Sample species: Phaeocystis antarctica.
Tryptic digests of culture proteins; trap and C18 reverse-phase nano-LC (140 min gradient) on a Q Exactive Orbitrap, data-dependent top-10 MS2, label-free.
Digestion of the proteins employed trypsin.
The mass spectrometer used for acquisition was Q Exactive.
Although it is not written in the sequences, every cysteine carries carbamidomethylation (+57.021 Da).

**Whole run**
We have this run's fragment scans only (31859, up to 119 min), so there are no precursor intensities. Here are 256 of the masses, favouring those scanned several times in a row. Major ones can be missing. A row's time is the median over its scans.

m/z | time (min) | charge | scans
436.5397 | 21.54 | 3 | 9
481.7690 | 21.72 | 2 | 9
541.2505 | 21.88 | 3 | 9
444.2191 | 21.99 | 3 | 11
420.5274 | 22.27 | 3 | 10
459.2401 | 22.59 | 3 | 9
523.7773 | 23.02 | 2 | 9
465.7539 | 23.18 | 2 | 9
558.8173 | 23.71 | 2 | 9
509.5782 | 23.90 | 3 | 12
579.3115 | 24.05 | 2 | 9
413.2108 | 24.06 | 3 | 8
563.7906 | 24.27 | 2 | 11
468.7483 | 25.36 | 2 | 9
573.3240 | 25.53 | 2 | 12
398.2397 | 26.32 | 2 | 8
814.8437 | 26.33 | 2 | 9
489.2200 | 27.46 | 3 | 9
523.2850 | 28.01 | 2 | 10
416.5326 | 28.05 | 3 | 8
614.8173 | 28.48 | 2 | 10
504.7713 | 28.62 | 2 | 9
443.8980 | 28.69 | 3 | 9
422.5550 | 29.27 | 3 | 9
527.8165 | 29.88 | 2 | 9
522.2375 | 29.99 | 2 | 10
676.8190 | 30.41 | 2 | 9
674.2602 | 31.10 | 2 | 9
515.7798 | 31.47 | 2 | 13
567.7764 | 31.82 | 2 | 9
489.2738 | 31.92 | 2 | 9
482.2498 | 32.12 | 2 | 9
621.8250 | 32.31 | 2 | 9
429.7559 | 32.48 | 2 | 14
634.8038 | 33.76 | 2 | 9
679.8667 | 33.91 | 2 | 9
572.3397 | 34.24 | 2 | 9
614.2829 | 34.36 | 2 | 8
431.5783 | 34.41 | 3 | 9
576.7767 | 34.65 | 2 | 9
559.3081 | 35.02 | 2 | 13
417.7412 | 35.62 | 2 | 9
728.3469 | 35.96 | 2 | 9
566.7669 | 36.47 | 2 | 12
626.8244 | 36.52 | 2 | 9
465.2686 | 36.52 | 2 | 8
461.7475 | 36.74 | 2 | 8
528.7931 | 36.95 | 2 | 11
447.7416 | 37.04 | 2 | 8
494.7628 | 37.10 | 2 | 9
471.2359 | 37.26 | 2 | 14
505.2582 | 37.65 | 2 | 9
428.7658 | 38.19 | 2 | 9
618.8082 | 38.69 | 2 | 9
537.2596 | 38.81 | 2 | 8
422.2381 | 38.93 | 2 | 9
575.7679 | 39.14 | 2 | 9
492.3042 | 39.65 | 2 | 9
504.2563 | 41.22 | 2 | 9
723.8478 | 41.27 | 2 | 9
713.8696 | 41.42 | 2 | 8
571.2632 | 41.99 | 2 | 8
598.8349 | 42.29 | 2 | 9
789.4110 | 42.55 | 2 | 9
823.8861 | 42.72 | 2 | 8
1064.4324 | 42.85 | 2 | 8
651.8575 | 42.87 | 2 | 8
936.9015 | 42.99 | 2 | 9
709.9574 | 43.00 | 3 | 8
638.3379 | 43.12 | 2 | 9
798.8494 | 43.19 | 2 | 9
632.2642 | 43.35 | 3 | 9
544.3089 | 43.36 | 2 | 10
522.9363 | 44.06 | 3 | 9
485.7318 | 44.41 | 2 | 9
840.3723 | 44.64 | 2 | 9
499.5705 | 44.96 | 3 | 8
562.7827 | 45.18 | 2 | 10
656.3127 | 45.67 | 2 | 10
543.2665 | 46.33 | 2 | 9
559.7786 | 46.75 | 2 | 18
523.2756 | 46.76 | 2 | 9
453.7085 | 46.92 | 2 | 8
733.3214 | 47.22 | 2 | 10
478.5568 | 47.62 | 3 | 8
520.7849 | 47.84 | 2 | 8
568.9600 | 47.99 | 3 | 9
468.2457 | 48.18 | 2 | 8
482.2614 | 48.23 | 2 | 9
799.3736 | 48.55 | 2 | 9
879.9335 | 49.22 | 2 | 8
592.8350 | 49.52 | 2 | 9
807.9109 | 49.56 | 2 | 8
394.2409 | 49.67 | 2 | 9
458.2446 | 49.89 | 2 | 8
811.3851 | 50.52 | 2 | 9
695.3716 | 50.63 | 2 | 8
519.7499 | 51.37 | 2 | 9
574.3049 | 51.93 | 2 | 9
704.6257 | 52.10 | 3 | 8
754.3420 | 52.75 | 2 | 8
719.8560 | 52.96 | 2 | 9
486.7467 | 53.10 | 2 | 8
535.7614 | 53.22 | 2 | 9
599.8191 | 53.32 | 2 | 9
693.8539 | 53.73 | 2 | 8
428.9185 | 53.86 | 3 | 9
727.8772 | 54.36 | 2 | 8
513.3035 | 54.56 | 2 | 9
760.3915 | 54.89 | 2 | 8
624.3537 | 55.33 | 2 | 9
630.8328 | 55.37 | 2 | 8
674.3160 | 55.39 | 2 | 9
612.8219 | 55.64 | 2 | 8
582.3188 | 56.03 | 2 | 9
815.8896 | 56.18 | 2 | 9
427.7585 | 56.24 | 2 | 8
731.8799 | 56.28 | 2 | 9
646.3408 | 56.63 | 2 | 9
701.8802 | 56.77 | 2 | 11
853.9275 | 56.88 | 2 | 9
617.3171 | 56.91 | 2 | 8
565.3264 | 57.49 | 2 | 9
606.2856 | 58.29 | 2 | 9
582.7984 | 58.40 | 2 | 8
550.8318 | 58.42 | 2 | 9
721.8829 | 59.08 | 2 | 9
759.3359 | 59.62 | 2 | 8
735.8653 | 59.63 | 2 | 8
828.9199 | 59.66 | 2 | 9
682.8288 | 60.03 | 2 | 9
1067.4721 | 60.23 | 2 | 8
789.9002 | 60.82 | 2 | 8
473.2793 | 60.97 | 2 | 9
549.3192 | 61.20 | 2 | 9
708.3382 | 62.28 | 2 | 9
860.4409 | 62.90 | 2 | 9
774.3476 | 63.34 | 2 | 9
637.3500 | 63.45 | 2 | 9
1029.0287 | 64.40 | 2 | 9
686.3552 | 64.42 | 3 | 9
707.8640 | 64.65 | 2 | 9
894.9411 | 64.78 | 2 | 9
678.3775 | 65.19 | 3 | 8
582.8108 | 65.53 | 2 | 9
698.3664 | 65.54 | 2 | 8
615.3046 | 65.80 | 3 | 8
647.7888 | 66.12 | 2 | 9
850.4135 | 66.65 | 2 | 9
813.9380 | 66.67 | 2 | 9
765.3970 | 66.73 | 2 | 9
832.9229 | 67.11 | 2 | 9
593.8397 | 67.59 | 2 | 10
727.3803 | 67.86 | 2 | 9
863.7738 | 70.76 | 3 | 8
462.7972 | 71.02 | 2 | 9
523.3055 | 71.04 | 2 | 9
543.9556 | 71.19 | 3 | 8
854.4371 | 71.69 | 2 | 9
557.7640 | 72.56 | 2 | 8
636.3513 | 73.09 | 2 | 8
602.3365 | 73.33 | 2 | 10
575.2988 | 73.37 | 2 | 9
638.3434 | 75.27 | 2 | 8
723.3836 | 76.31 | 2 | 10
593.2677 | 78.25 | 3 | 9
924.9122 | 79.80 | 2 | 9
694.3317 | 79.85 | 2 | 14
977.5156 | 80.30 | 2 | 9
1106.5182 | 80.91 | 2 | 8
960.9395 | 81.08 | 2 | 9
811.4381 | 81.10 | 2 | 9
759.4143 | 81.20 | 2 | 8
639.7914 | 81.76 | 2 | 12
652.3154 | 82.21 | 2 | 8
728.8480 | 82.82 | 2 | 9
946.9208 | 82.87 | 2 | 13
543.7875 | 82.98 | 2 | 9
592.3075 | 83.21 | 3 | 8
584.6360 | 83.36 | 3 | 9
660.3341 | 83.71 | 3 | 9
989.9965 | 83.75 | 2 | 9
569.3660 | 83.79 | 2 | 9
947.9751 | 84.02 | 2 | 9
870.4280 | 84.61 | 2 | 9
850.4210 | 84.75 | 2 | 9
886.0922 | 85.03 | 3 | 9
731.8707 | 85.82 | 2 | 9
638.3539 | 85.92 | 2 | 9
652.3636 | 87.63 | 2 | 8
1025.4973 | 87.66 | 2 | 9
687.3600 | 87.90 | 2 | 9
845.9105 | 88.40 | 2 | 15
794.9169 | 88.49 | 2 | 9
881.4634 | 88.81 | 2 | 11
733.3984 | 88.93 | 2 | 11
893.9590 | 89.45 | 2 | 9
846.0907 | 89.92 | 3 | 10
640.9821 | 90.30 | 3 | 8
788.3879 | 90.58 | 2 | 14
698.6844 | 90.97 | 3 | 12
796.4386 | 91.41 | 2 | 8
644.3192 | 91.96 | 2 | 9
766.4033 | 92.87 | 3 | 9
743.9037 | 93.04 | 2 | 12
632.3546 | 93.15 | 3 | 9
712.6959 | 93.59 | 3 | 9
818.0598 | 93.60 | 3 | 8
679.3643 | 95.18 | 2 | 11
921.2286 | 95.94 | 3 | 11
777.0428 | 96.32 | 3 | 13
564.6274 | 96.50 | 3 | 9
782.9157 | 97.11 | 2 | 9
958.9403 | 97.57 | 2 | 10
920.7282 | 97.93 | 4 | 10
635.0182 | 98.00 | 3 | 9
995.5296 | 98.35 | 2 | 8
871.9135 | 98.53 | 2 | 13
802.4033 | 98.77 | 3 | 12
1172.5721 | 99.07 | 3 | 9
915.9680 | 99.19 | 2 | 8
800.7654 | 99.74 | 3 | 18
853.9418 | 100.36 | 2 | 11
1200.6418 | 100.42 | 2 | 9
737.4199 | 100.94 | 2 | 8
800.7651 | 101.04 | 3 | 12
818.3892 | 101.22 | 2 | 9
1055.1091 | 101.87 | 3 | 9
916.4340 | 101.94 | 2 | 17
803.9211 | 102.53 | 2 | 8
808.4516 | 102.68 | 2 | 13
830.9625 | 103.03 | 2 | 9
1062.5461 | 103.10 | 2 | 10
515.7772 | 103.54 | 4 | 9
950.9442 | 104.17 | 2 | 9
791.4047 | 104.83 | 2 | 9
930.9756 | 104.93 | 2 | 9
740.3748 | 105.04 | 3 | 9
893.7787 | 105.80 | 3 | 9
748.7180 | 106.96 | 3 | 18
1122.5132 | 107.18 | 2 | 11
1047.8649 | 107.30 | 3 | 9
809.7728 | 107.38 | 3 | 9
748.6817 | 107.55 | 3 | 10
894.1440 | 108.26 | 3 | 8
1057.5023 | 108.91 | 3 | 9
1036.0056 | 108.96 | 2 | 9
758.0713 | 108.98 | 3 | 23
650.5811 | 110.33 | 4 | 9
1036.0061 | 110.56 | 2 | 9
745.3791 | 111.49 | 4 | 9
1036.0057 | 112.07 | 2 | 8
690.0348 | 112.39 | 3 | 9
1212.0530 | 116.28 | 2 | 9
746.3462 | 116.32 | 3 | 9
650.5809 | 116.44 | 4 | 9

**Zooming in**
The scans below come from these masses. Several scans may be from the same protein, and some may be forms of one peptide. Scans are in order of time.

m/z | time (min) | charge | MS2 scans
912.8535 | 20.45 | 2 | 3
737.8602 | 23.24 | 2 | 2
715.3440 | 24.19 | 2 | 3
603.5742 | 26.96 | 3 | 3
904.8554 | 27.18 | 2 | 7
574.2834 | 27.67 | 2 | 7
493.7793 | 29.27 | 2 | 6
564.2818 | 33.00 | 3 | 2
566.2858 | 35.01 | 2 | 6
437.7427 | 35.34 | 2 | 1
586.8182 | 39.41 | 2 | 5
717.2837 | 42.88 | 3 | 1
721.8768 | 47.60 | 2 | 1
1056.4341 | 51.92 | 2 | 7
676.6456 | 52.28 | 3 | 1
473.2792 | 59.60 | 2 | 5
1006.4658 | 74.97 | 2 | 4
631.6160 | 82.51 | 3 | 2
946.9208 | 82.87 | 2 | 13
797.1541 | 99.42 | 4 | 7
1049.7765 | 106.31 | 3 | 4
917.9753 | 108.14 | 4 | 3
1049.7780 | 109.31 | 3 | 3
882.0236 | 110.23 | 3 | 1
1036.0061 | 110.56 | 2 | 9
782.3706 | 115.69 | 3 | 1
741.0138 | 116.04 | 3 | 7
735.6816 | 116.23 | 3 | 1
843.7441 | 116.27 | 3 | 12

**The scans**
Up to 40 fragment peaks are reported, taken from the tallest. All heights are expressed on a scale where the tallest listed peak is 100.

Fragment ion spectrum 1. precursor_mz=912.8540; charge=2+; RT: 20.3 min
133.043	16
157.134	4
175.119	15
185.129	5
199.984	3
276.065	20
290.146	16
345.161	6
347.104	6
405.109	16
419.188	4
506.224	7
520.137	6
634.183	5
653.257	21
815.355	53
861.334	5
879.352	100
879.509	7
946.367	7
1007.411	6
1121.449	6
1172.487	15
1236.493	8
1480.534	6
Call: LACDEDNQPEM[Oxidation]SEDR (0.98)
Ion assignments: y7 (879.352); y7-CH4SO (815.355); y5 (653.257); int CD (276.065); immonium C(cam) (133.043); y2 (290.146); int CDE (405.109); y1 (175.119); y10-CH4SO (1172.487); y10 (1236.493); y4 (506.224); b8 (946.367); y8 (1007.411); y12 (1480.534); y9 (1121.449); int CDED (520.137); int ACD (347.104); b3 (345.161); y7-H2O (861.334); b2 (185.129); y3 (419.188); a2 (157.134)

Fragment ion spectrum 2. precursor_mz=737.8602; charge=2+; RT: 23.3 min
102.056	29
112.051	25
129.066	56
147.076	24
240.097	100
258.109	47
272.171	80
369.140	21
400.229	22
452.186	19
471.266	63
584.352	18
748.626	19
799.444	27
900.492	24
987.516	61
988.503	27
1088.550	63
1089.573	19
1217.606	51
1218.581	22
Call: EQETSTNTLAQPR (0.99)
Ion assignments: b2-H2O (240.097); y2 (272.171); y4 (471.266); y10 (1088.550); y9 (987.516); y11 (1217.606); b2 (258.109); a1 (102.056); y7 (799.444); y8 (900.492); y3 (400.229); b3-H2O (369.140); y5 (584.352)

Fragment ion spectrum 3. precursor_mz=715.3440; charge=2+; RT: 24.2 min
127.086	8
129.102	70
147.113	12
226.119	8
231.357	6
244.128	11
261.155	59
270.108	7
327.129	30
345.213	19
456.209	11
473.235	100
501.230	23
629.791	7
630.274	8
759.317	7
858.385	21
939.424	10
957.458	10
Call: [Acetyl]-SGGKEEEVVPDNK (0.99)
Ion assignments: y4 (473.235); y1-H2O (129.102); y2 (261.155); int PDN (327.129); b5 (501.230); b8 (858.385); y1 (147.113); y4-NH3 (456.209); y2-NH3 (244.128); b9 (957.458); b6 (630.274); b7 (759.317)

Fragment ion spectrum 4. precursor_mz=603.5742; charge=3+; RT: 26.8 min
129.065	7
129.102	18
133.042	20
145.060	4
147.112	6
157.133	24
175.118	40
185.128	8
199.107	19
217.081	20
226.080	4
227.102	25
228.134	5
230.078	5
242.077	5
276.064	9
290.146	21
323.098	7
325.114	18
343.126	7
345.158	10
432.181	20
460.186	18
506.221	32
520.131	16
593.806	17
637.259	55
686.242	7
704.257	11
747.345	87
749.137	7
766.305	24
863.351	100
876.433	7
Relative to scan 1, this peptide measures about 15.99 Da lighter. Recurring here: scan 1's b2, b3, y1, y2 and y4. Shifted by that mass: that scan's y5 to 637.259, y7 to 863.351.
Call: LACDEDNQPEMSEDR (0.99)
Ion assignments: y7 (863.351); y5 (637.259); y1 (175.118); y4 (506.221); int PE (227.102); a2 (157.133); y6 (766.305); y2 (290.146); y7²⁺ (432.181); int SE (217.081); immonium C(cam) (133.042); int PE-CO (199.107); b4 (460.186); int CDED (520.131); b6 (704.257); b3 (345.158); int CD (276.064); b2 (185.128); b6-H2O (686.242); int DN (230.078)

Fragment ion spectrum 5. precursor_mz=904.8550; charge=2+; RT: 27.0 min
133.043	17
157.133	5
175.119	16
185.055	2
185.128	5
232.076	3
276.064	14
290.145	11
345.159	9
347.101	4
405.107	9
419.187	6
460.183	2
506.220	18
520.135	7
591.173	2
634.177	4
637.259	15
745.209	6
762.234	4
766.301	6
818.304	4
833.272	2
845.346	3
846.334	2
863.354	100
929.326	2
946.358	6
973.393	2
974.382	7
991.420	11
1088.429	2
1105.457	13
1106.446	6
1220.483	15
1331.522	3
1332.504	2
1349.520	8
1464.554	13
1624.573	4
The same neutral mass as scan 4, at another charge and at about the same time. Shared peaks include scan 4's b3, b4, y1, y2, y4, y5, y6 and y7.
Call: LACDEDNQPEMSEDR (0.99)
Ion assignments: y7 (863.354); y4 (506.220); immonium C(cam) (133.043); y1 (175.119); y5 (637.259); y10 (1220.483); int CD (276.064); y12 (1464.554); y9 (1105.457); y2 (290.145); y8 (991.420); int CDE (405.107); b3 (345.159); y11 (1349.520); int CDED (520.135); y8-NH3 (974.382); y3 (419.187); b8 (946.358); y6 (766.301); b2 (185.128); a2 (157.133); b7 (818.304); int ACD (347.101); y13 (1624.573); y11-H2O (1331.522); y7-H2O (845.346); int AC (232.076); y9-NH3 (1088.429); b8-NH3 (929.326); y11-NH3 (1332.504); b4 (460.183); y8-H2O (973.393); y7-NH3 (846.334)

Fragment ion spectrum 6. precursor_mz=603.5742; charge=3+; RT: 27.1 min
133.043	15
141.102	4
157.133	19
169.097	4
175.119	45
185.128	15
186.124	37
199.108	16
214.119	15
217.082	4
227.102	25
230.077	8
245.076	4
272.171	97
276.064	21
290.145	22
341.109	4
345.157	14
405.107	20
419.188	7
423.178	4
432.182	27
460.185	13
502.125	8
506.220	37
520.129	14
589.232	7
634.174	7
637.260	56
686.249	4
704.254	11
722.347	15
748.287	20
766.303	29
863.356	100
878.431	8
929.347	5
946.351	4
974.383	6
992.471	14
Same precursor as scan 4 and at about the same time. The peaks in common include scan 4's b6, y1, y2, y4, y5, y6, y7 and y7²⁺.
Call: LACDEDNQPEMSEDR (0.99)
Ion assignments: y7 (863.356); y5 (637.260); y1 (175.119); y4 (506.220); y6 (766.303); y7²⁺ (432.182); int PE (227.102); y2 (290.145); int CD (276.064); y6-H2O (748.287); int CDE (405.107); a2 (157.133); int PE-CO (199.108); b2 (185.128); immonium C(cam) (133.043); b3 (345.157); b4 (460.185); b6 (704.254); int DN (230.077); y3 (419.188); b5 (589.232); y8-NH3 (974.383); int SE (217.082); y7-H2O²⁺ (423.178); int DE (245.076); b6-H2O (686.249); b8 (946.351)

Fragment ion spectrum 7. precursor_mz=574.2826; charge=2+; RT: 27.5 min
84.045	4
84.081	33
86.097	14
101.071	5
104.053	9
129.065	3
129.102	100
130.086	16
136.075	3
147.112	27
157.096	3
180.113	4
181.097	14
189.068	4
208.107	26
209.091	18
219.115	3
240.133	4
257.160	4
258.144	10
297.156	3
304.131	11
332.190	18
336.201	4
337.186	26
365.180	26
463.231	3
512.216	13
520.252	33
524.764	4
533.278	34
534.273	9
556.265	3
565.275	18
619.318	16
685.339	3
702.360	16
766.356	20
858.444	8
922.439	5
Call: QPGVM[Oxidation]VGMGQK (0.99)
Ion assignments: y1-H2O (129.102); immonium K-NH3 (84.081); y5 (520.252); y1 (147.112); b2-H2O (208.107); b4-NH3 (365.180); y7 (766.356); y3 (332.190); b2-NH3 (209.091); parent-H2O²⁺ (565.275); y1-NH3 (130.086); y6 (619.318); y7-CH4SO (702.360); b5-NH3 (512.216); int GVM[Oxidation] (304.131); y2-NH3 (258.144); immonium M (104.053); y9-CH4SO (858.444); y9 (922.439); a1 (101.071); y2-H2O (257.160); immonium Q-NH3 (84.045); int GM (189.068); int GV (157.096); y4 (463.231); b7 (685.339)

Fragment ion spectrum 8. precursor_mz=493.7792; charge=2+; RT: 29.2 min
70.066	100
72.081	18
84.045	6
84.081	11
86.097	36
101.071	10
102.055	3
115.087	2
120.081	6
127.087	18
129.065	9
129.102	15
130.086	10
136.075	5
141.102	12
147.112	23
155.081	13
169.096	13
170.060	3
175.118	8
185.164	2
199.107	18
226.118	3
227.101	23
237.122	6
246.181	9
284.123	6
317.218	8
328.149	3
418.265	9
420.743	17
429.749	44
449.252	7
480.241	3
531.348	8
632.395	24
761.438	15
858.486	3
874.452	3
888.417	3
Call: AGPETITAVK (0.99)
Ion assignments: immonium P (70.066); y8²⁺ (429.749); immonium L/I (86.097); y6 (632.395); int PE (227.101); y1 (147.112); int PE-CO (199.107); immonium V (72.081); int GP-CO (127.087); y8-H2O²⁺ (420.743); y1-H2O (129.102); y7 (761.438); int GP (155.081); immonium K-NH3 (84.081); a2 (101.071); y1-NH3 (130.086); y4 (418.265); b2 (129.065); y2 (246.181); y5 (531.348); y3 (317.218); y9-H2O²⁺ (449.252); int GPE (284.123); immonium E-H2O (84.045); int PET (328.149); immonium E (102.055); b3 (226.118); y8 (858.486)

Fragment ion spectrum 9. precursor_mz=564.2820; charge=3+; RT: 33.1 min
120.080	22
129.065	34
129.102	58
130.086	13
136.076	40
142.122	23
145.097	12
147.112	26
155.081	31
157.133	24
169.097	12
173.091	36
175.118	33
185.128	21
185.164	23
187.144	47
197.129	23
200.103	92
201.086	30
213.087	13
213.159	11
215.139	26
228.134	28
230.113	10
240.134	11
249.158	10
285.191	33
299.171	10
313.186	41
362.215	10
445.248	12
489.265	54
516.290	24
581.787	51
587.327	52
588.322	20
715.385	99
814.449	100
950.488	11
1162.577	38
Call: ITAENPDEGFKPTSGK (0.90)
Ion assignments: y1-H2O (129.102); y5 (489.265); y11²⁺ (581.787); a2 (187.144); y11 (1162.577); b2 (215.139); y1 (147.112); b2-H2O (197.129); immonium F (120.080); y1-NH3 (130.086); y9 (950.488)

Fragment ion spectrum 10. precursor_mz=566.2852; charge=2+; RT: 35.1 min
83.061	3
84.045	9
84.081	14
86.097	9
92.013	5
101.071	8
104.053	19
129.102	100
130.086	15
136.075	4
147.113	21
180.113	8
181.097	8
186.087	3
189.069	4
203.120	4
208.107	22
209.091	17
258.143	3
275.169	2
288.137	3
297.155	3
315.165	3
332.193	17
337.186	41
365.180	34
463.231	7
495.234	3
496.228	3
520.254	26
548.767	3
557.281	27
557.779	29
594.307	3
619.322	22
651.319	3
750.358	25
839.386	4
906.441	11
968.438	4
Relative to scan 7, this peptide measures about 15.99 Da lighter. The peaks in common include scan 7's y1, y3, y4, y5 and y6. Shifted by that mass: that scan's y7 to 750.358, y9 to 906.441.
Call: QPGVMVGMGQK (0.99)
Ion assignments: y1-H2O (129.102); b4-NH3 (365.180); parent-NH3²⁺ (557.779); parent-H2O²⁺ (557.281); y5 (520.254); y7 (750.358); b2-H2O (208.107); y6 (619.322); y1 (147.113); immonium M (104.053); b2-NH3 (209.091); y3 (332.193); y1-NH3 (130.086); immonium K-NH3 (84.081); y9 (906.441); immonium Q-NH3 (84.045); a1 (101.071); y4 (463.231); int GM (189.069); b10-NH3 (968.438); b9-H2O (839.386); y3-NH3 (315.165); y2-NH3 (258.143); b6-H2O (594.307); b5-NH3 (496.228); int GQ (186.087); b7-H2O (651.319); int GVM (288.137); b5-H2O (495.234); y2 (275.169)

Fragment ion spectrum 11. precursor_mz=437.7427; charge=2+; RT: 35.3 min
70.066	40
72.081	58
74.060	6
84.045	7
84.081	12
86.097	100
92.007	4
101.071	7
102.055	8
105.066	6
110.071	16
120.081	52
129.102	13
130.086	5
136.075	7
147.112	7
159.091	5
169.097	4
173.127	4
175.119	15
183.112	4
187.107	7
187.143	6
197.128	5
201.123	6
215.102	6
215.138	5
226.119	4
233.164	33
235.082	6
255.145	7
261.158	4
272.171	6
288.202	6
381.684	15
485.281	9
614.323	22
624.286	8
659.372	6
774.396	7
Call: VDEIEIR with an M+1 precursor (0.40)
Ion assignments: immonium L/I (86.097); immonium V (72.081); y1 (175.119); immonium E (102.055); immonium E-H2O (84.045); a2 (187.107); y6 (774.396); y5 (659.372); y2 (288.202); b2 (215.102)

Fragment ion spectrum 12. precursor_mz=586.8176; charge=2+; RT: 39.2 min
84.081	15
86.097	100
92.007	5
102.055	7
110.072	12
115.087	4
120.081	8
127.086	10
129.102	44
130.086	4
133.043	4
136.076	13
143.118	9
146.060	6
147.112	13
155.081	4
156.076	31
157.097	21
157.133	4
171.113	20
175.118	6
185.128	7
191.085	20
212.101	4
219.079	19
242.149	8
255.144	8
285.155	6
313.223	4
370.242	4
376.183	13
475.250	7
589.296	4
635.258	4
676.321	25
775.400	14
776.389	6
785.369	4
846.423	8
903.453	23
Call: GVLGAVSNVNDK (0.99)
Ion assignments: immonium L/I (86.097); a2 (129.102); y6 (676.321); y9 (903.453); b2 (157.097); int LG (171.113); immonium K-NH3 (84.081); y7 (775.400); y3 (376.183); y1 (147.112); int LG-CO (143.118); int LGA (242.149); y8 (846.423); y4 (475.250); y1-NH3 (130.086); y5 (589.296)

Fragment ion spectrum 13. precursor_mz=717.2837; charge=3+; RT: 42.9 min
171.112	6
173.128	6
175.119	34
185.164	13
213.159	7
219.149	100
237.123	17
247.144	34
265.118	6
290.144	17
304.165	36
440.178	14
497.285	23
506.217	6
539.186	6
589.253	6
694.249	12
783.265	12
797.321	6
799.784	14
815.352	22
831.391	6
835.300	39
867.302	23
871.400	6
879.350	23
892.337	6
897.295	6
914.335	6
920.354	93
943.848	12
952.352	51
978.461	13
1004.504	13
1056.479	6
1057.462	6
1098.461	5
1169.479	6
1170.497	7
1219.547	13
Call: FVGLACDEDNQPEM[Oxidation]SEDR and a sodium ion in place of a proton (+21.982 Da), position not fixed by the fragments (0.40)
Ion assignments: a2 (219.149); y16-CH4SO²⁺ (920.354); y16²⁺ (952.352); y14-CH4SO²⁺ (835.300); b3 (304.165); b2 (247.144); y1 (175.119); y7 (879.350); y14²⁺ (867.302); y7-CH4SO (815.352); y2 (290.144); y7²⁺ (440.178); y11²⁺ (694.249); y16-NH3²⁺ (943.848); y5-CH4SO (589.253); int GL (171.112); y4 (506.217)

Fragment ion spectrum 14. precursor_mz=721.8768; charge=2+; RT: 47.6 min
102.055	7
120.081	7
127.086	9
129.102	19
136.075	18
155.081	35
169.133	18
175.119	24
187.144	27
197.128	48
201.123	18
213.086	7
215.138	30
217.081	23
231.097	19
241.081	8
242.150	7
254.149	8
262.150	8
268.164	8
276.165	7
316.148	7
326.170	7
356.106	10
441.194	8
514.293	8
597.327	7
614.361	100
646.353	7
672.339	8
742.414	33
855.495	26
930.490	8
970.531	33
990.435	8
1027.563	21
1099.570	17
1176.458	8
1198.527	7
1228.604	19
Call: LTEEDIQPQLTR (0.99)
Ion assignments: y5 (614.361); b2-H2O (197.128); y6 (742.414); y8 (970.531); b2 (215.138); a2 (187.144); y7 (855.495); y1 (175.119); int TE (231.097); y10 (1228.604); y9 (1099.570); int IQ (242.150); immonium E (102.055); int TE-H2O (213.086); y2 (276.165); b3-H2O (326.170); y5-NH3 (597.327)

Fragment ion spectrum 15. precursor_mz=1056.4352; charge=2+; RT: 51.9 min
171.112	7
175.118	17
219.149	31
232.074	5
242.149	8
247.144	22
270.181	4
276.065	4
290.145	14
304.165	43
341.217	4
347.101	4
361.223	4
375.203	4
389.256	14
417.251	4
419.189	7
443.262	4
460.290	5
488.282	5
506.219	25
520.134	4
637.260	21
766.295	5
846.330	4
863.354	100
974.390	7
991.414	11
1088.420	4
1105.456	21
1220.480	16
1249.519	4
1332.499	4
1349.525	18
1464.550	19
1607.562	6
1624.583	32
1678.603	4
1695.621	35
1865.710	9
Against scan 4, this peptide measures about 303.16 Da heavier. Recurring here: that scan's y1, y2, y4, y5, y6 and y7. Moved by the same mass: scan 4's b2 to 488.282 (b5 here).
Call: FVGLACDEDNQPEMSEDR (0.99)
Ion assignments: y7 (863.354); b3 (304.165); y14 (1695.621); y13 (1624.583); a2 (219.149); y4 (506.219); b2 (247.144); y9 (1105.456); y5 (637.260); y12 (1464.550); y11 (1349.525); y1 (175.118); y10 (1220.480); a4 (389.256); y2 (290.145); y8 (991.414); y16 (1865.710); int GLA (242.149); int GL (171.112); y8-NH3 (974.390); y3 (419.189); y13-NH3 (1607.562); a5 (460.290); y6 (766.295); int AC (232.074); b5 (488.282); y14-NH3 (1678.603); int VGL (270.181); int VGLA (341.217); y9-NH3 (1088.420); int CDED (520.134); b4 (417.251); y11-NH3 (1332.499); int CD (276.065); y7-NH3 (846.330); int ACD (347.101); b11 (1249.519)

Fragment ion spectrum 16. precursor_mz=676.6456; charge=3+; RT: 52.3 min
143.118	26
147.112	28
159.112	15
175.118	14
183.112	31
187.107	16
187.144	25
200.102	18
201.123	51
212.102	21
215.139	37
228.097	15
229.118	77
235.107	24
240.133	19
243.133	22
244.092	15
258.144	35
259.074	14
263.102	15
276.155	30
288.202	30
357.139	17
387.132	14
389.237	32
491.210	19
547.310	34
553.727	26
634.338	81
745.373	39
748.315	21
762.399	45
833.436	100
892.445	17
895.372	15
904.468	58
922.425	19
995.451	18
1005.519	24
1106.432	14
Call: LDFDQEM[Oxidation]QTAAQSSALEK (0.99)
Ion assignments: y8 (833.436); y6 (634.338); b2 (229.118); y9 (904.468); a2 (201.123); y7 (762.399); y7-NH3 (745.373); int LE-CO (215.139); y2-H2O (258.144); y5 (547.310); y3 (389.237); y2 (276.155); y1 (147.112); y10 (1005.519); int DF-CO (235.107); int LE (243.133); b6 (748.315); b4 (491.210); int AQ (200.102); int DF (263.102); int DQ (244.092); b9-H2O (1106.432)

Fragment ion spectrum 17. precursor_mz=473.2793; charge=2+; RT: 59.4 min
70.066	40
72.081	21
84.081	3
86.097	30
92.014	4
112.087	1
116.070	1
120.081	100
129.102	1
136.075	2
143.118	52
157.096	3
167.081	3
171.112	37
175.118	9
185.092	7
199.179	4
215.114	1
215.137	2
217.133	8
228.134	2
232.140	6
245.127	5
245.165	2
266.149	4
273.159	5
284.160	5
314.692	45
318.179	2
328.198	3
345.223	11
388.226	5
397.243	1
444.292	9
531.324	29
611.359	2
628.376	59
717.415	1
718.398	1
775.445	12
Call: AVFPSVIGR (0.99)
Ion assignments: immonium F (120.081); y6 (628.376); a2 (143.118); y6²⁺ (314.692); immonium P (70.066); b2 (171.112); immonium L/I (86.097); y5 (531.324); immonium V (72.081); y7 (775.445); y3 (345.223); y4 (444.292); y1 (175.118); int FP-CO (217.133); int PS (185.092); y2 (232.140); y7²⁺ (388.226); int PSV (284.160); int FP (245.127); int PSV-H2O (266.149); y3-NH3 (328.198); int PS-CO (157.096); int PS-H2O (167.081); b3 (318.179); immonium R-NH3 (112.087); int PSVI (397.243); y2-NH3 (215.114)

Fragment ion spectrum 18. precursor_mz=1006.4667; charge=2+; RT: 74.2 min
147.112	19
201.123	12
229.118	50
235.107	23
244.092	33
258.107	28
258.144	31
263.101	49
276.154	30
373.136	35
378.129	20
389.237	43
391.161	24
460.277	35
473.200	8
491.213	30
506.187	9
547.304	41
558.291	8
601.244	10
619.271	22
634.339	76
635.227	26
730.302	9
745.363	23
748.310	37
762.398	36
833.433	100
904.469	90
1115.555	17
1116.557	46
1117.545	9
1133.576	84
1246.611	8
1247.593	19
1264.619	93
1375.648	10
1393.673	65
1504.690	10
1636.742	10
Compared with scan 16, the neutral mass is about 16.00 Da lighter. Shared peaks include that scan's y1, y2, y3, y5, y6, y7, y8 and y9.
Call: LDFDQEMQTAAQSSALEK (0.99)
Ion assignments: y8 (833.433); y12 (1264.619); y9 (904.469); y11 (1133.576); y6 (634.339); b2 (229.118); int DF (263.101); y11-NH3 (1116.557); y3 (389.237); y5 (547.304); b6 (748.310); y7 (762.398); y4 (460.277); int DQE (373.136); int DQ (244.092); y2-H2O (258.144); b4 (491.213); y2 (276.154); int QE (258.107); int FDQ (391.161); int DF-CO (235.107); y7-NH3 (745.363); b5 (619.271); int DFD (378.129); y1 (147.112); y12-NH3 (1247.593); y11-H2O (1115.555); a2 (201.123); y14-NH3 (1504.690); y13-H2O (1375.648); y15 (1636.742); b6-H2O (730.302); int DFDQ (506.187); b4-H2O (473.200); y11-H2O²⁺ (558.291); y12-H2O (1246.611)

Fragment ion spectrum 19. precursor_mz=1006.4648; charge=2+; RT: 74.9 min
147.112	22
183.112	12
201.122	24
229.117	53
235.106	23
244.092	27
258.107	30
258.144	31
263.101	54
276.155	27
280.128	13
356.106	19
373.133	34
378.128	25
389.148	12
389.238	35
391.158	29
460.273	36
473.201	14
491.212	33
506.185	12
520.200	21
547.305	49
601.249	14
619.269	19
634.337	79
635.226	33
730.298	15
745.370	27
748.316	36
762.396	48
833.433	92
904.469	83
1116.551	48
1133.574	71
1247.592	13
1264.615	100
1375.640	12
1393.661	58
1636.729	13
Same precursor as scan 18. Recurring here: that scan's y5, y6, y7, y8, y9, y11, y12 and y15.
Call: LDFDQEMQTAAQSSALEK (0.99)
Ion assignments: y12 (1264.615); y8 (833.433); y9 (904.469); y6 (634.337); y11 (1133.574); y13 (1393.661); int DF (263.101); b2 (229.117); y5 (547.305); y7 (762.396); y11-NH3 (1116.551); y4 (460.273); b6 (748.316); y3 (389.238); int DQE (373.133); b4 (491.212); y2-H2O (258.144); int QE (258.107); int FDQ (391.158); int DQ (244.092); y2 (276.155); y7-NH3 (745.370); int DFD (378.128); a2 (201.122); int DF-CO (235.106); y1 (147.112); int FDQE (520.200); b5 (619.269); b6-H2O (730.298); b4-H2O (473.201); y12-NH3 (1247.592); y15 (1636.729); int DFDQ (506.185); y13-H2O (1375.640); int QEM (389.148)

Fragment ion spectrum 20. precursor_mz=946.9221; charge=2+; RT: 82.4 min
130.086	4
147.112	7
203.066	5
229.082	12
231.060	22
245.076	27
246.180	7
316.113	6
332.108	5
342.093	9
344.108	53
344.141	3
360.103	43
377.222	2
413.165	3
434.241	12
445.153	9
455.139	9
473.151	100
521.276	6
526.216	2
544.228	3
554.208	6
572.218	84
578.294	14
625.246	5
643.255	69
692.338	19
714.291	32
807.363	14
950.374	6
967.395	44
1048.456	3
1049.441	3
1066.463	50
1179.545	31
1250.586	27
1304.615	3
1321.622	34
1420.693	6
Call: [Acetyl]-ADDEVAALVCDNGSGMVK (0.99)
Ion assignments: b4 (473.151); b5 (572.218); b6 (643.255); b3 (344.108); y10 (1066.463); y9 (967.395); int DDE (360.103); y13 (1321.622); b7 (714.291); y11 (1179.545); int DE (245.076); y12 (1250.586); int DD (231.060); y7 (692.338); y6 (578.294); y8 (807.363); y4 (434.241); b2 (229.082); int DDE-H2O (342.093); b4-H2O (455.139); a4 (445.153); y2 (246.180); y1 (147.112); a3 (316.113); b5-H2O (554.208); y9-NH3 (950.374); y14 (1420.693); y5 (521.276); b6-H2O (625.246); int DD-CO (203.066); y1-NH3 (130.086); y10-NH3 (1049.441); a5 (544.228); y10-H2O (1048.456); y3 (377.222)

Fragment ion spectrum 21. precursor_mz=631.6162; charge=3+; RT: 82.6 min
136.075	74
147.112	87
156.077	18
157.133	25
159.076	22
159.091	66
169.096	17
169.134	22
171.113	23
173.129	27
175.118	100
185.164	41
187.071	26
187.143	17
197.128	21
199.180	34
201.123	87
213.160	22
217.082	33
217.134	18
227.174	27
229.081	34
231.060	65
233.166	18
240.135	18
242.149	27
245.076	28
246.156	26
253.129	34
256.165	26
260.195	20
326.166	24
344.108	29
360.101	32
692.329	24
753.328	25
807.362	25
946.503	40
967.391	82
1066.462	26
The same neutral mass as scan 20, at another charge and at about the same time. Recurring here: that scan's b2, b3, y1, y7, y8, y9 and y10.
Call: [Acetyl]-ADDEVAALVCDNGSGMVK (0.90)
Ion assignments: y1 (147.112); y9 (967.391); b2 (229.081); int DDE (360.101); b3 (344.108); int VAA (242.149); int AAL (256.165); y10 (1066.462); y8 (807.362); y7 (692.329)

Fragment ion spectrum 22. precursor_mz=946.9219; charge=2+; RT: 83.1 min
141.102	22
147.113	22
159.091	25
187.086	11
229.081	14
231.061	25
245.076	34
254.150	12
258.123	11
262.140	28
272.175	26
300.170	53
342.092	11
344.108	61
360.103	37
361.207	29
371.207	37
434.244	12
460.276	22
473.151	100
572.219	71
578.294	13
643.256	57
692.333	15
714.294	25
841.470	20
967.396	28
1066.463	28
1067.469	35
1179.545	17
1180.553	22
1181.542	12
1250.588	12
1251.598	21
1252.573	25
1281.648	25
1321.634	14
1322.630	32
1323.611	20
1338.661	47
The same precursor as scan 20. Recurring here: that scan's y4, y6, y7, y9, y10, y11, y12 and y13.
Call: [Acetyl]-ADDEVAALVCDNGSGMVK (0.99)
Ion assignments: b4 (473.151); b5 (572.219); b3 (344.108); b6 (643.256); int DDE (360.103); y10+i (1067.469); int DE (245.076); y10 (1066.463); y9 (967.396); b7 (714.294); int DD (231.061); y1 (147.113); y11+i (1180.553); y11 (1179.545); y7 (692.333); b2 (229.081); y13 (1321.634); y6 (578.294); y12 (1250.588); y4 (434.244); int DDE-H2O (342.092)

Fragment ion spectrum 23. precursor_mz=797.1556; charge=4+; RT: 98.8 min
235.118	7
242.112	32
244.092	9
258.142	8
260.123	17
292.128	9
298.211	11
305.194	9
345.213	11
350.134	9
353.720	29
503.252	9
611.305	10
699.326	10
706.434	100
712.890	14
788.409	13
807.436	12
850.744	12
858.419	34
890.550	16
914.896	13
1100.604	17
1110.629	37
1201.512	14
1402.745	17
Call: TTGIVM[Oxidation]DSGDGVSHTVPIYEGYALPHAILR (0.60)
Ion assignments: y6 (706.434); y10 (1110.629); b3-H2O (242.112); y6²⁺ (353.720); b3 (260.123); y12 (1402.745); y8 (890.550); int AIL (298.211); int GYA (292.128); int YEG (350.134); int PIYE (503.252); y5²⁺ (305.194); int PH (235.118)

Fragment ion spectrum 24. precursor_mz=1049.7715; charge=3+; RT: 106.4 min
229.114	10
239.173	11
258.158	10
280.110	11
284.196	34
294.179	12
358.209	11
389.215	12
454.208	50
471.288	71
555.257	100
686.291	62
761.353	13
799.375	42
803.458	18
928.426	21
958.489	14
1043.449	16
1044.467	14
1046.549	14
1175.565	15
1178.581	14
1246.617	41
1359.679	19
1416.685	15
Call: VAIFGLGDQGGYGDNFCDAM[Oxidation]DELMTCFK (0.90)
Ion assignments: y4 (555.257); y5 (686.291); y3 (454.208); y6 (799.375); b3 (284.196); y7 (928.426); y8 (1043.449); b12 (1178.581); b10 (958.489); y2 (294.179); int AIFG (389.215)

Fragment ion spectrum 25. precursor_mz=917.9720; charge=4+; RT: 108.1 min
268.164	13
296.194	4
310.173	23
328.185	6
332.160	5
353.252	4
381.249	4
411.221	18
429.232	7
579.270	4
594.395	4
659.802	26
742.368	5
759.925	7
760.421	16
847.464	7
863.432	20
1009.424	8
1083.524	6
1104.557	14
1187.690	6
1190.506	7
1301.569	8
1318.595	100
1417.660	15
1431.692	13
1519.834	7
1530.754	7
Call: DLVTILSGTEHGYTLGTPIGLLVPNEDQRPGDYK (0.60)
Ion assignments: y11 (1318.595); y11²⁺ (659.802); y2 (310.173); y7 (863.432); b4-H2O (411.221); y12 (1417.660); int PIG (268.164); y11-NH3 (1301.569); y13 (1530.754); b4 (429.232); b3 (328.185); y5 (579.270); int PIGL (381.249)

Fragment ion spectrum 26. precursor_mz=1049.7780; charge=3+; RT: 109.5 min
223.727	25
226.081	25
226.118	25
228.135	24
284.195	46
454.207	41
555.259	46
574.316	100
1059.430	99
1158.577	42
Call: VAIFGLGDQGGYGDNFCDAM[Oxidation]DELMTCFK (0.50); else VAIFGLGDQGGYGDNFCDAMDELM[Oxidation]TCFK (0.10)
Positional isomers that this scan does not fully resolve.
Ion assignments, taking the likeliest candidate: y4 (555.259); b3 (284.195); y3 (454.207); int GLG (228.135)

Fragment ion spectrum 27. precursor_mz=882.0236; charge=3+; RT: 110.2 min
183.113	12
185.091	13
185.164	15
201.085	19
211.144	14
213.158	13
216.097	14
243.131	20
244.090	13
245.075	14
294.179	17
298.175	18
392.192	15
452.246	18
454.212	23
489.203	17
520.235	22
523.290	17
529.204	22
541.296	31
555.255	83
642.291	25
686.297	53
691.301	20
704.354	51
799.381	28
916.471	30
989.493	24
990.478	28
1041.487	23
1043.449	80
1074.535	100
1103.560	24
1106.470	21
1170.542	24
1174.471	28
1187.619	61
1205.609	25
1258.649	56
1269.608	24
Relative to scan 24, this peptide measures about 503.24 Da lighter. Shared peaks include scan 24's y2, y3, y4, y5, y6 and y8.
Call: LGDQGGYGDNFCDAMDELMTCFK (0.90)
Ion assignments: y4 (555.255); y8 (1043.449); y5 (686.297); y6 (799.381); y3 (454.212); b7 (691.301); y2 (294.179); int MDEL (489.203)

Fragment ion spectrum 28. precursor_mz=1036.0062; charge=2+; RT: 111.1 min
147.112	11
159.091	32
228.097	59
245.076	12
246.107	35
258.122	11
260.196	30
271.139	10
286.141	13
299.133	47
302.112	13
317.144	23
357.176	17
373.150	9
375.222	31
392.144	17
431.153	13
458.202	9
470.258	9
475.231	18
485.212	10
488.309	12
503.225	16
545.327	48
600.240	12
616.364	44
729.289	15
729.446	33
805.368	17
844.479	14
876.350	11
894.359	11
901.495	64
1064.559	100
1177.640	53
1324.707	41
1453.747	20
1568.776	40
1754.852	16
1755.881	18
Call: SGTAWDEFIYGDLAGLDLK (0.99)
Ion assignments: y10 (1064.559); y9 (901.495); b3-H2O (228.097); y11 (1177.640); y5 (545.327); b4-H2O (299.133); y6 (616.364); y12 (1324.707); y14 (1568.776); b3 (246.107); y7 (729.446); immonium W (159.091); y3 (375.222); y2 (260.196); b4 (317.144); y13 (1453.747); a5 (475.231); int DEF (392.144); int GDLA (357.176); b5 (503.225); y15 (1754.852); y8 (844.479); int WDE (431.153); int GDL (286.141); int WD (302.112); b6-H2O (600.240); y4 (488.309); int DE (245.076); int AW (258.122); b8 (894.359); y1 (147.112); b8-H2O (876.350); b5-H2O (485.212); int AWD (373.150)

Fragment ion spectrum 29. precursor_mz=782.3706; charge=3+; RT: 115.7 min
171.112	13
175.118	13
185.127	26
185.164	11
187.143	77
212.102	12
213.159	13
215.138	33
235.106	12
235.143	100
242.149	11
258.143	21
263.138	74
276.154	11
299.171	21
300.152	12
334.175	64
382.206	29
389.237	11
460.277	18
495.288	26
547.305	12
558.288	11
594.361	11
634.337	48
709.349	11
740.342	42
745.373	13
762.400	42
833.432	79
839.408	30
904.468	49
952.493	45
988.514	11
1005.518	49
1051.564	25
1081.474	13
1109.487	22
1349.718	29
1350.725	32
Compared with scan 18, the neutral mass is about 333.17 Da heavier. Recurring here: that scan's y2, y3, y4, y5, y6, y7, y8 and y9. Shifted by that mass: that scan's b6 to 1081.474 (b9 here).
Call: YVALDFDQEMQTAAQSSALEK (0.99)
Ion assignments: a2 (235.143); y8 (833.432); b2 (263.138); b3 (334.175); y9 (904.468); y10 (1005.518); y6 (634.337); y7 (762.400); int AL (185.127); y2-H2O (258.143); y4 (460.277); b9 (1081.474); y7-NH3 (745.373); int VA (171.112); y5 (547.305); int ALD (300.152); y11-H2O²⁺ (558.288); y3 (389.237); b6 (709.349); y2 (276.154)

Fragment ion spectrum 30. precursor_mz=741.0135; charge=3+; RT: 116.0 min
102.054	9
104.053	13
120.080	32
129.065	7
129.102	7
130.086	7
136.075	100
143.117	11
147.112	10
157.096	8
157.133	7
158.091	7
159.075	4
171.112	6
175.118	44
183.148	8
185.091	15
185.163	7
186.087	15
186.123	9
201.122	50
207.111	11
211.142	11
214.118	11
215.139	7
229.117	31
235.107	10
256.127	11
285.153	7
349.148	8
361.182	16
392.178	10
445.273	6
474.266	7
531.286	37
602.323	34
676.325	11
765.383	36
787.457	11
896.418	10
Call: DLYANVVM[Oxidation]SGGTTMYAGIADR (0.85); else DLYANVVMSGGTTM[Oxidation]YAGIADR (0.15)
Positional isomers that this scan does not fully resolve.
Ion assignments, taking the likeliest candidate: immonium Y (136.075); a2 (201.122); y1 (175.118); y5 (531.286); y7 (765.383); y6 (602.323); b2 (229.117); y3 (361.182); int AN (186.087); immonium M (104.053); int NV (214.118); int YA-CO (207.111); int GI-CO (143.117); b6 (676.325); b3 (392.178); y8 (896.418); int YA (235.107); int NV-CO (186.123); int YAN (349.148); y1-NH3 (158.091); int ANV (285.153); int AG (129.065); y4 (474.266); int GI (171.112); int GT (159.075)

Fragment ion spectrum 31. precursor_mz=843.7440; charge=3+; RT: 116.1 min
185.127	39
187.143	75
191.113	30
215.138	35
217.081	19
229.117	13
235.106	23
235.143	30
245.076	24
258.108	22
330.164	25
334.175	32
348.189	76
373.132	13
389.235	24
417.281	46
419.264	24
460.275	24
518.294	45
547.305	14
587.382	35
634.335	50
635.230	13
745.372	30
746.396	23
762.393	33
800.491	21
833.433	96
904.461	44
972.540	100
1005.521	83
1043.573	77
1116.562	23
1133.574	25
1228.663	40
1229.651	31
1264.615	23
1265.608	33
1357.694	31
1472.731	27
Against scan 29, this peptide measures about 184.12 Da heavier. Recurring here: that scan's y3, y4, y5, y6, y7, y8, y9 and y10. Shifted by that mass: that scan's b3 to 518.294 (b5 here), b9 to 1265.608 (b11 here).
Call: LAYVALDFDQEMQTAAQSSALEK (0.99)
Ion assignments: y8 (833.433); y10 (1005.521); b3 (348.189); y6 (634.335); b5 (518.294); y9 (904.461); b2 (185.127); y7 (762.393); b11 (1265.608); int AYV (334.175); y7-NH3 (745.372); y11 (1133.574); y3 (389.235); y4 (460.275); int AY (235.106); y12 (1264.615); b7 (746.396); y11-NH3 (1116.562); int QE (258.108); y5 (547.305); int DQE (373.132); int LD (229.117)

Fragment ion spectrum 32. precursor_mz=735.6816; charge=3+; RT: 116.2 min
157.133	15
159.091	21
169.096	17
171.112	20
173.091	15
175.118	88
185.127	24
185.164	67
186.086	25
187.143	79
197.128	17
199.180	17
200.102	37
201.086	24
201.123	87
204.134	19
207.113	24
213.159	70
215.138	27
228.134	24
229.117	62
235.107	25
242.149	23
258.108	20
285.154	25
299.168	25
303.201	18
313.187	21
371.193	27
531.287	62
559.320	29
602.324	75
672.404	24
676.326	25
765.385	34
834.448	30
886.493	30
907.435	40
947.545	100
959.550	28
Relative to scan 30, the neutral mass is about 16.00 Da lighter. Shared peaks include scan 30's b2, b6, y1, y5, y6 and y7.
Call: DLYANVVMSGGTTMYAGIADR (0.90)
Ion assignments: y1 (175.118); a2 (201.123); y6 (602.324); b2 (229.117); y5 (531.287); y18²⁺ (907.435); y7 (765.385); int ANV (285.154); b6 (676.326); int AGI (242.149); int NVV (313.187)

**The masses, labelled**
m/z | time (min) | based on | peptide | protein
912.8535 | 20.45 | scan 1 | LACDEDNQPEM[Oxidation]SEDR | Flavodoxin-like domain-containing protein (A0A6T7TZC0)
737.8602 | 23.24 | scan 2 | EQETSTNTLAQPR | Uncharacterized protein (A0A7S0F3G3)
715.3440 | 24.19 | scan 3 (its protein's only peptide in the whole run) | [Acetyl]-SGGKEEEVVPDNK | glycylpeptide N-tetradecanoyltransferase (A0A7S0HSS9) (rests on one peptide)
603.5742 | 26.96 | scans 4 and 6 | LACDEDNQPEMSEDR | Flavodoxin-like domain-containing protein (A0A6T7TZC0)
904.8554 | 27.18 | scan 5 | LACDEDNQPEMSEDR | Flavodoxin-like domain-containing protein (A0A6T7TZC0)
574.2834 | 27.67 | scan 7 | QPGVM[Oxidation]VGMGQK | Actin (A0A6T7U5C1)
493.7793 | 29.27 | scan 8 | AGPETITAVK | phosphopyruvate hydratase (A0A7S0F5S4)
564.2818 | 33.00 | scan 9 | ITAENPDEGFKPTSGK | Acetyl-CoA carboxylase (A0A7S0HNJ0)
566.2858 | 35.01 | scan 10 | QPGVMVGMGQK | Actin (A0A6T7U5C1)
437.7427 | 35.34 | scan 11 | VDEIEIR with an M+1 precursor (only a guess) | Acetyl-CoA carboxylase (A0A7S0HNJ0), if the peptide is right
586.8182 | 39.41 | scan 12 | GVLGAVSNVNDK | phosphopyruvate hydratase (A0A7S0F5S4)
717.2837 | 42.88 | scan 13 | FVGLACDEDNQPEM[Oxidation]SEDR, carrying a sodium ion in place of a proton (+21.982 Da) at an undetermined site (only a guess) | Flavodoxin-like domain-containing protein (A0A6T7TZC0), if the peptide is right
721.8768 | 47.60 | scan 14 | LTEEDIQPQLTR | Chorismate synthase (A0A7S0NGB0)
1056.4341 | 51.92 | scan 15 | FVGLACDEDNQPEMSEDR | Flavodoxin-like domain-containing protein (A0A6T7TZC0)
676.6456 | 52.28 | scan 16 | LDFDQEM[Oxidation]QTAAQSSALEK | Actin (A0A6T7U5C1)
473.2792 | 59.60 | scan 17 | AVFPSVIGR | Actin (A0A6T7U5C1)
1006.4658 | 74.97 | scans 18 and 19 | LDFDQEMQTAAQSSALEK | Actin (A0A6T7U5C1)
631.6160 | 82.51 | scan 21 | [Acetyl]-ADDEVAALVCDNGSGMVK | Actin (A0A6T7U5C1)
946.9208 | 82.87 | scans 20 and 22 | [Acetyl]-ADDEVAALVCDNGSGMVK | Actin (A0A6T7U5C1)
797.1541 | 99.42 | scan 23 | TTGIVM[Oxidation]DSGDGVSHTVPIYEGYALPHAILR (uncertain) | Actin (A0A6T7U5C1), if the peptide is right
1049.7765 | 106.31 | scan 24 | VAIFGLGDQGGYGDNFCDAM[Oxidation]DELMTCFK | Flavodoxin-like domain-containing protein (A0A6T7TZC0)
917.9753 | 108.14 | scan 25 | DLVTILSGTEHGYTLGTPIGLLVPNEDQRPGDYK (uncertain) | Chorismate synthase (A0A7S0NGB0), if the peptide is right
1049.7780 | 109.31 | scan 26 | VAIFGLGDQGGYGDNFCDAM[Oxidation]DELMTCFK (only a guess) | Flavodoxin-like domain-containing protein (A0A6T7TZC0), if the peptide is right
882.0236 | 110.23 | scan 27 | LGDQGGYGDNFCDAMDELMTCFK | Flavodoxin-like domain-containing protein (A0A6T7TZC0)
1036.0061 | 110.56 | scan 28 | SGTAWDEFIYGDLAGLDLK | Flavodoxin-like domain-containing protein (A0A6T7TZC0)
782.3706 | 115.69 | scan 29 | YVALDFDQEMQTAAQSSALEK | Actin (A0A6T7U5C1)
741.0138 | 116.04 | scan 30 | DLYANVVM[Oxidation]SGGTTMYAGIADR (site uncertain) | Actin (A0A6T7U5C1)
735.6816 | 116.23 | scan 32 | DLYANVVMSGGTTMYAGIADR | Actin (A0A6T7U5C1)
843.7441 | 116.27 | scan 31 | LAYVALDFDQEMQTAAQSSALEK | Actin (A0A6T7U5C1)

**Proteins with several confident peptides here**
- Scans 1, 4, 5, 6, 15, 24, 27 and 28: 5 peptides of Flavodoxin-like domain-containing protein (PANT1444_LOCUS19329, A0A6T7TZC0). These scans cover residues 95-113, 117-144 and 172-189 of its 204 residues. Scans 13 and 26 may belong here too.
- Scans 7, 10, 16, 17, 18, 19, 20, 21, 22, 29, 30, 31 and 32: 7 peptides of Actin (PANT1444_LOCUS18605, A0A6T7U5C1). These scans cover residues 2-19, 30-38, 41-51, 217-239 and 293-313 of its 333 residues. Scan 23 may belong here too.
- Scans 8 and 12: 2 peptides of phosphopyruvate hydratase (PANT1444_LOCUS16980, A0A7S0F5S4). These scans cover residues 63-72 and 125-136 of its 451 residues.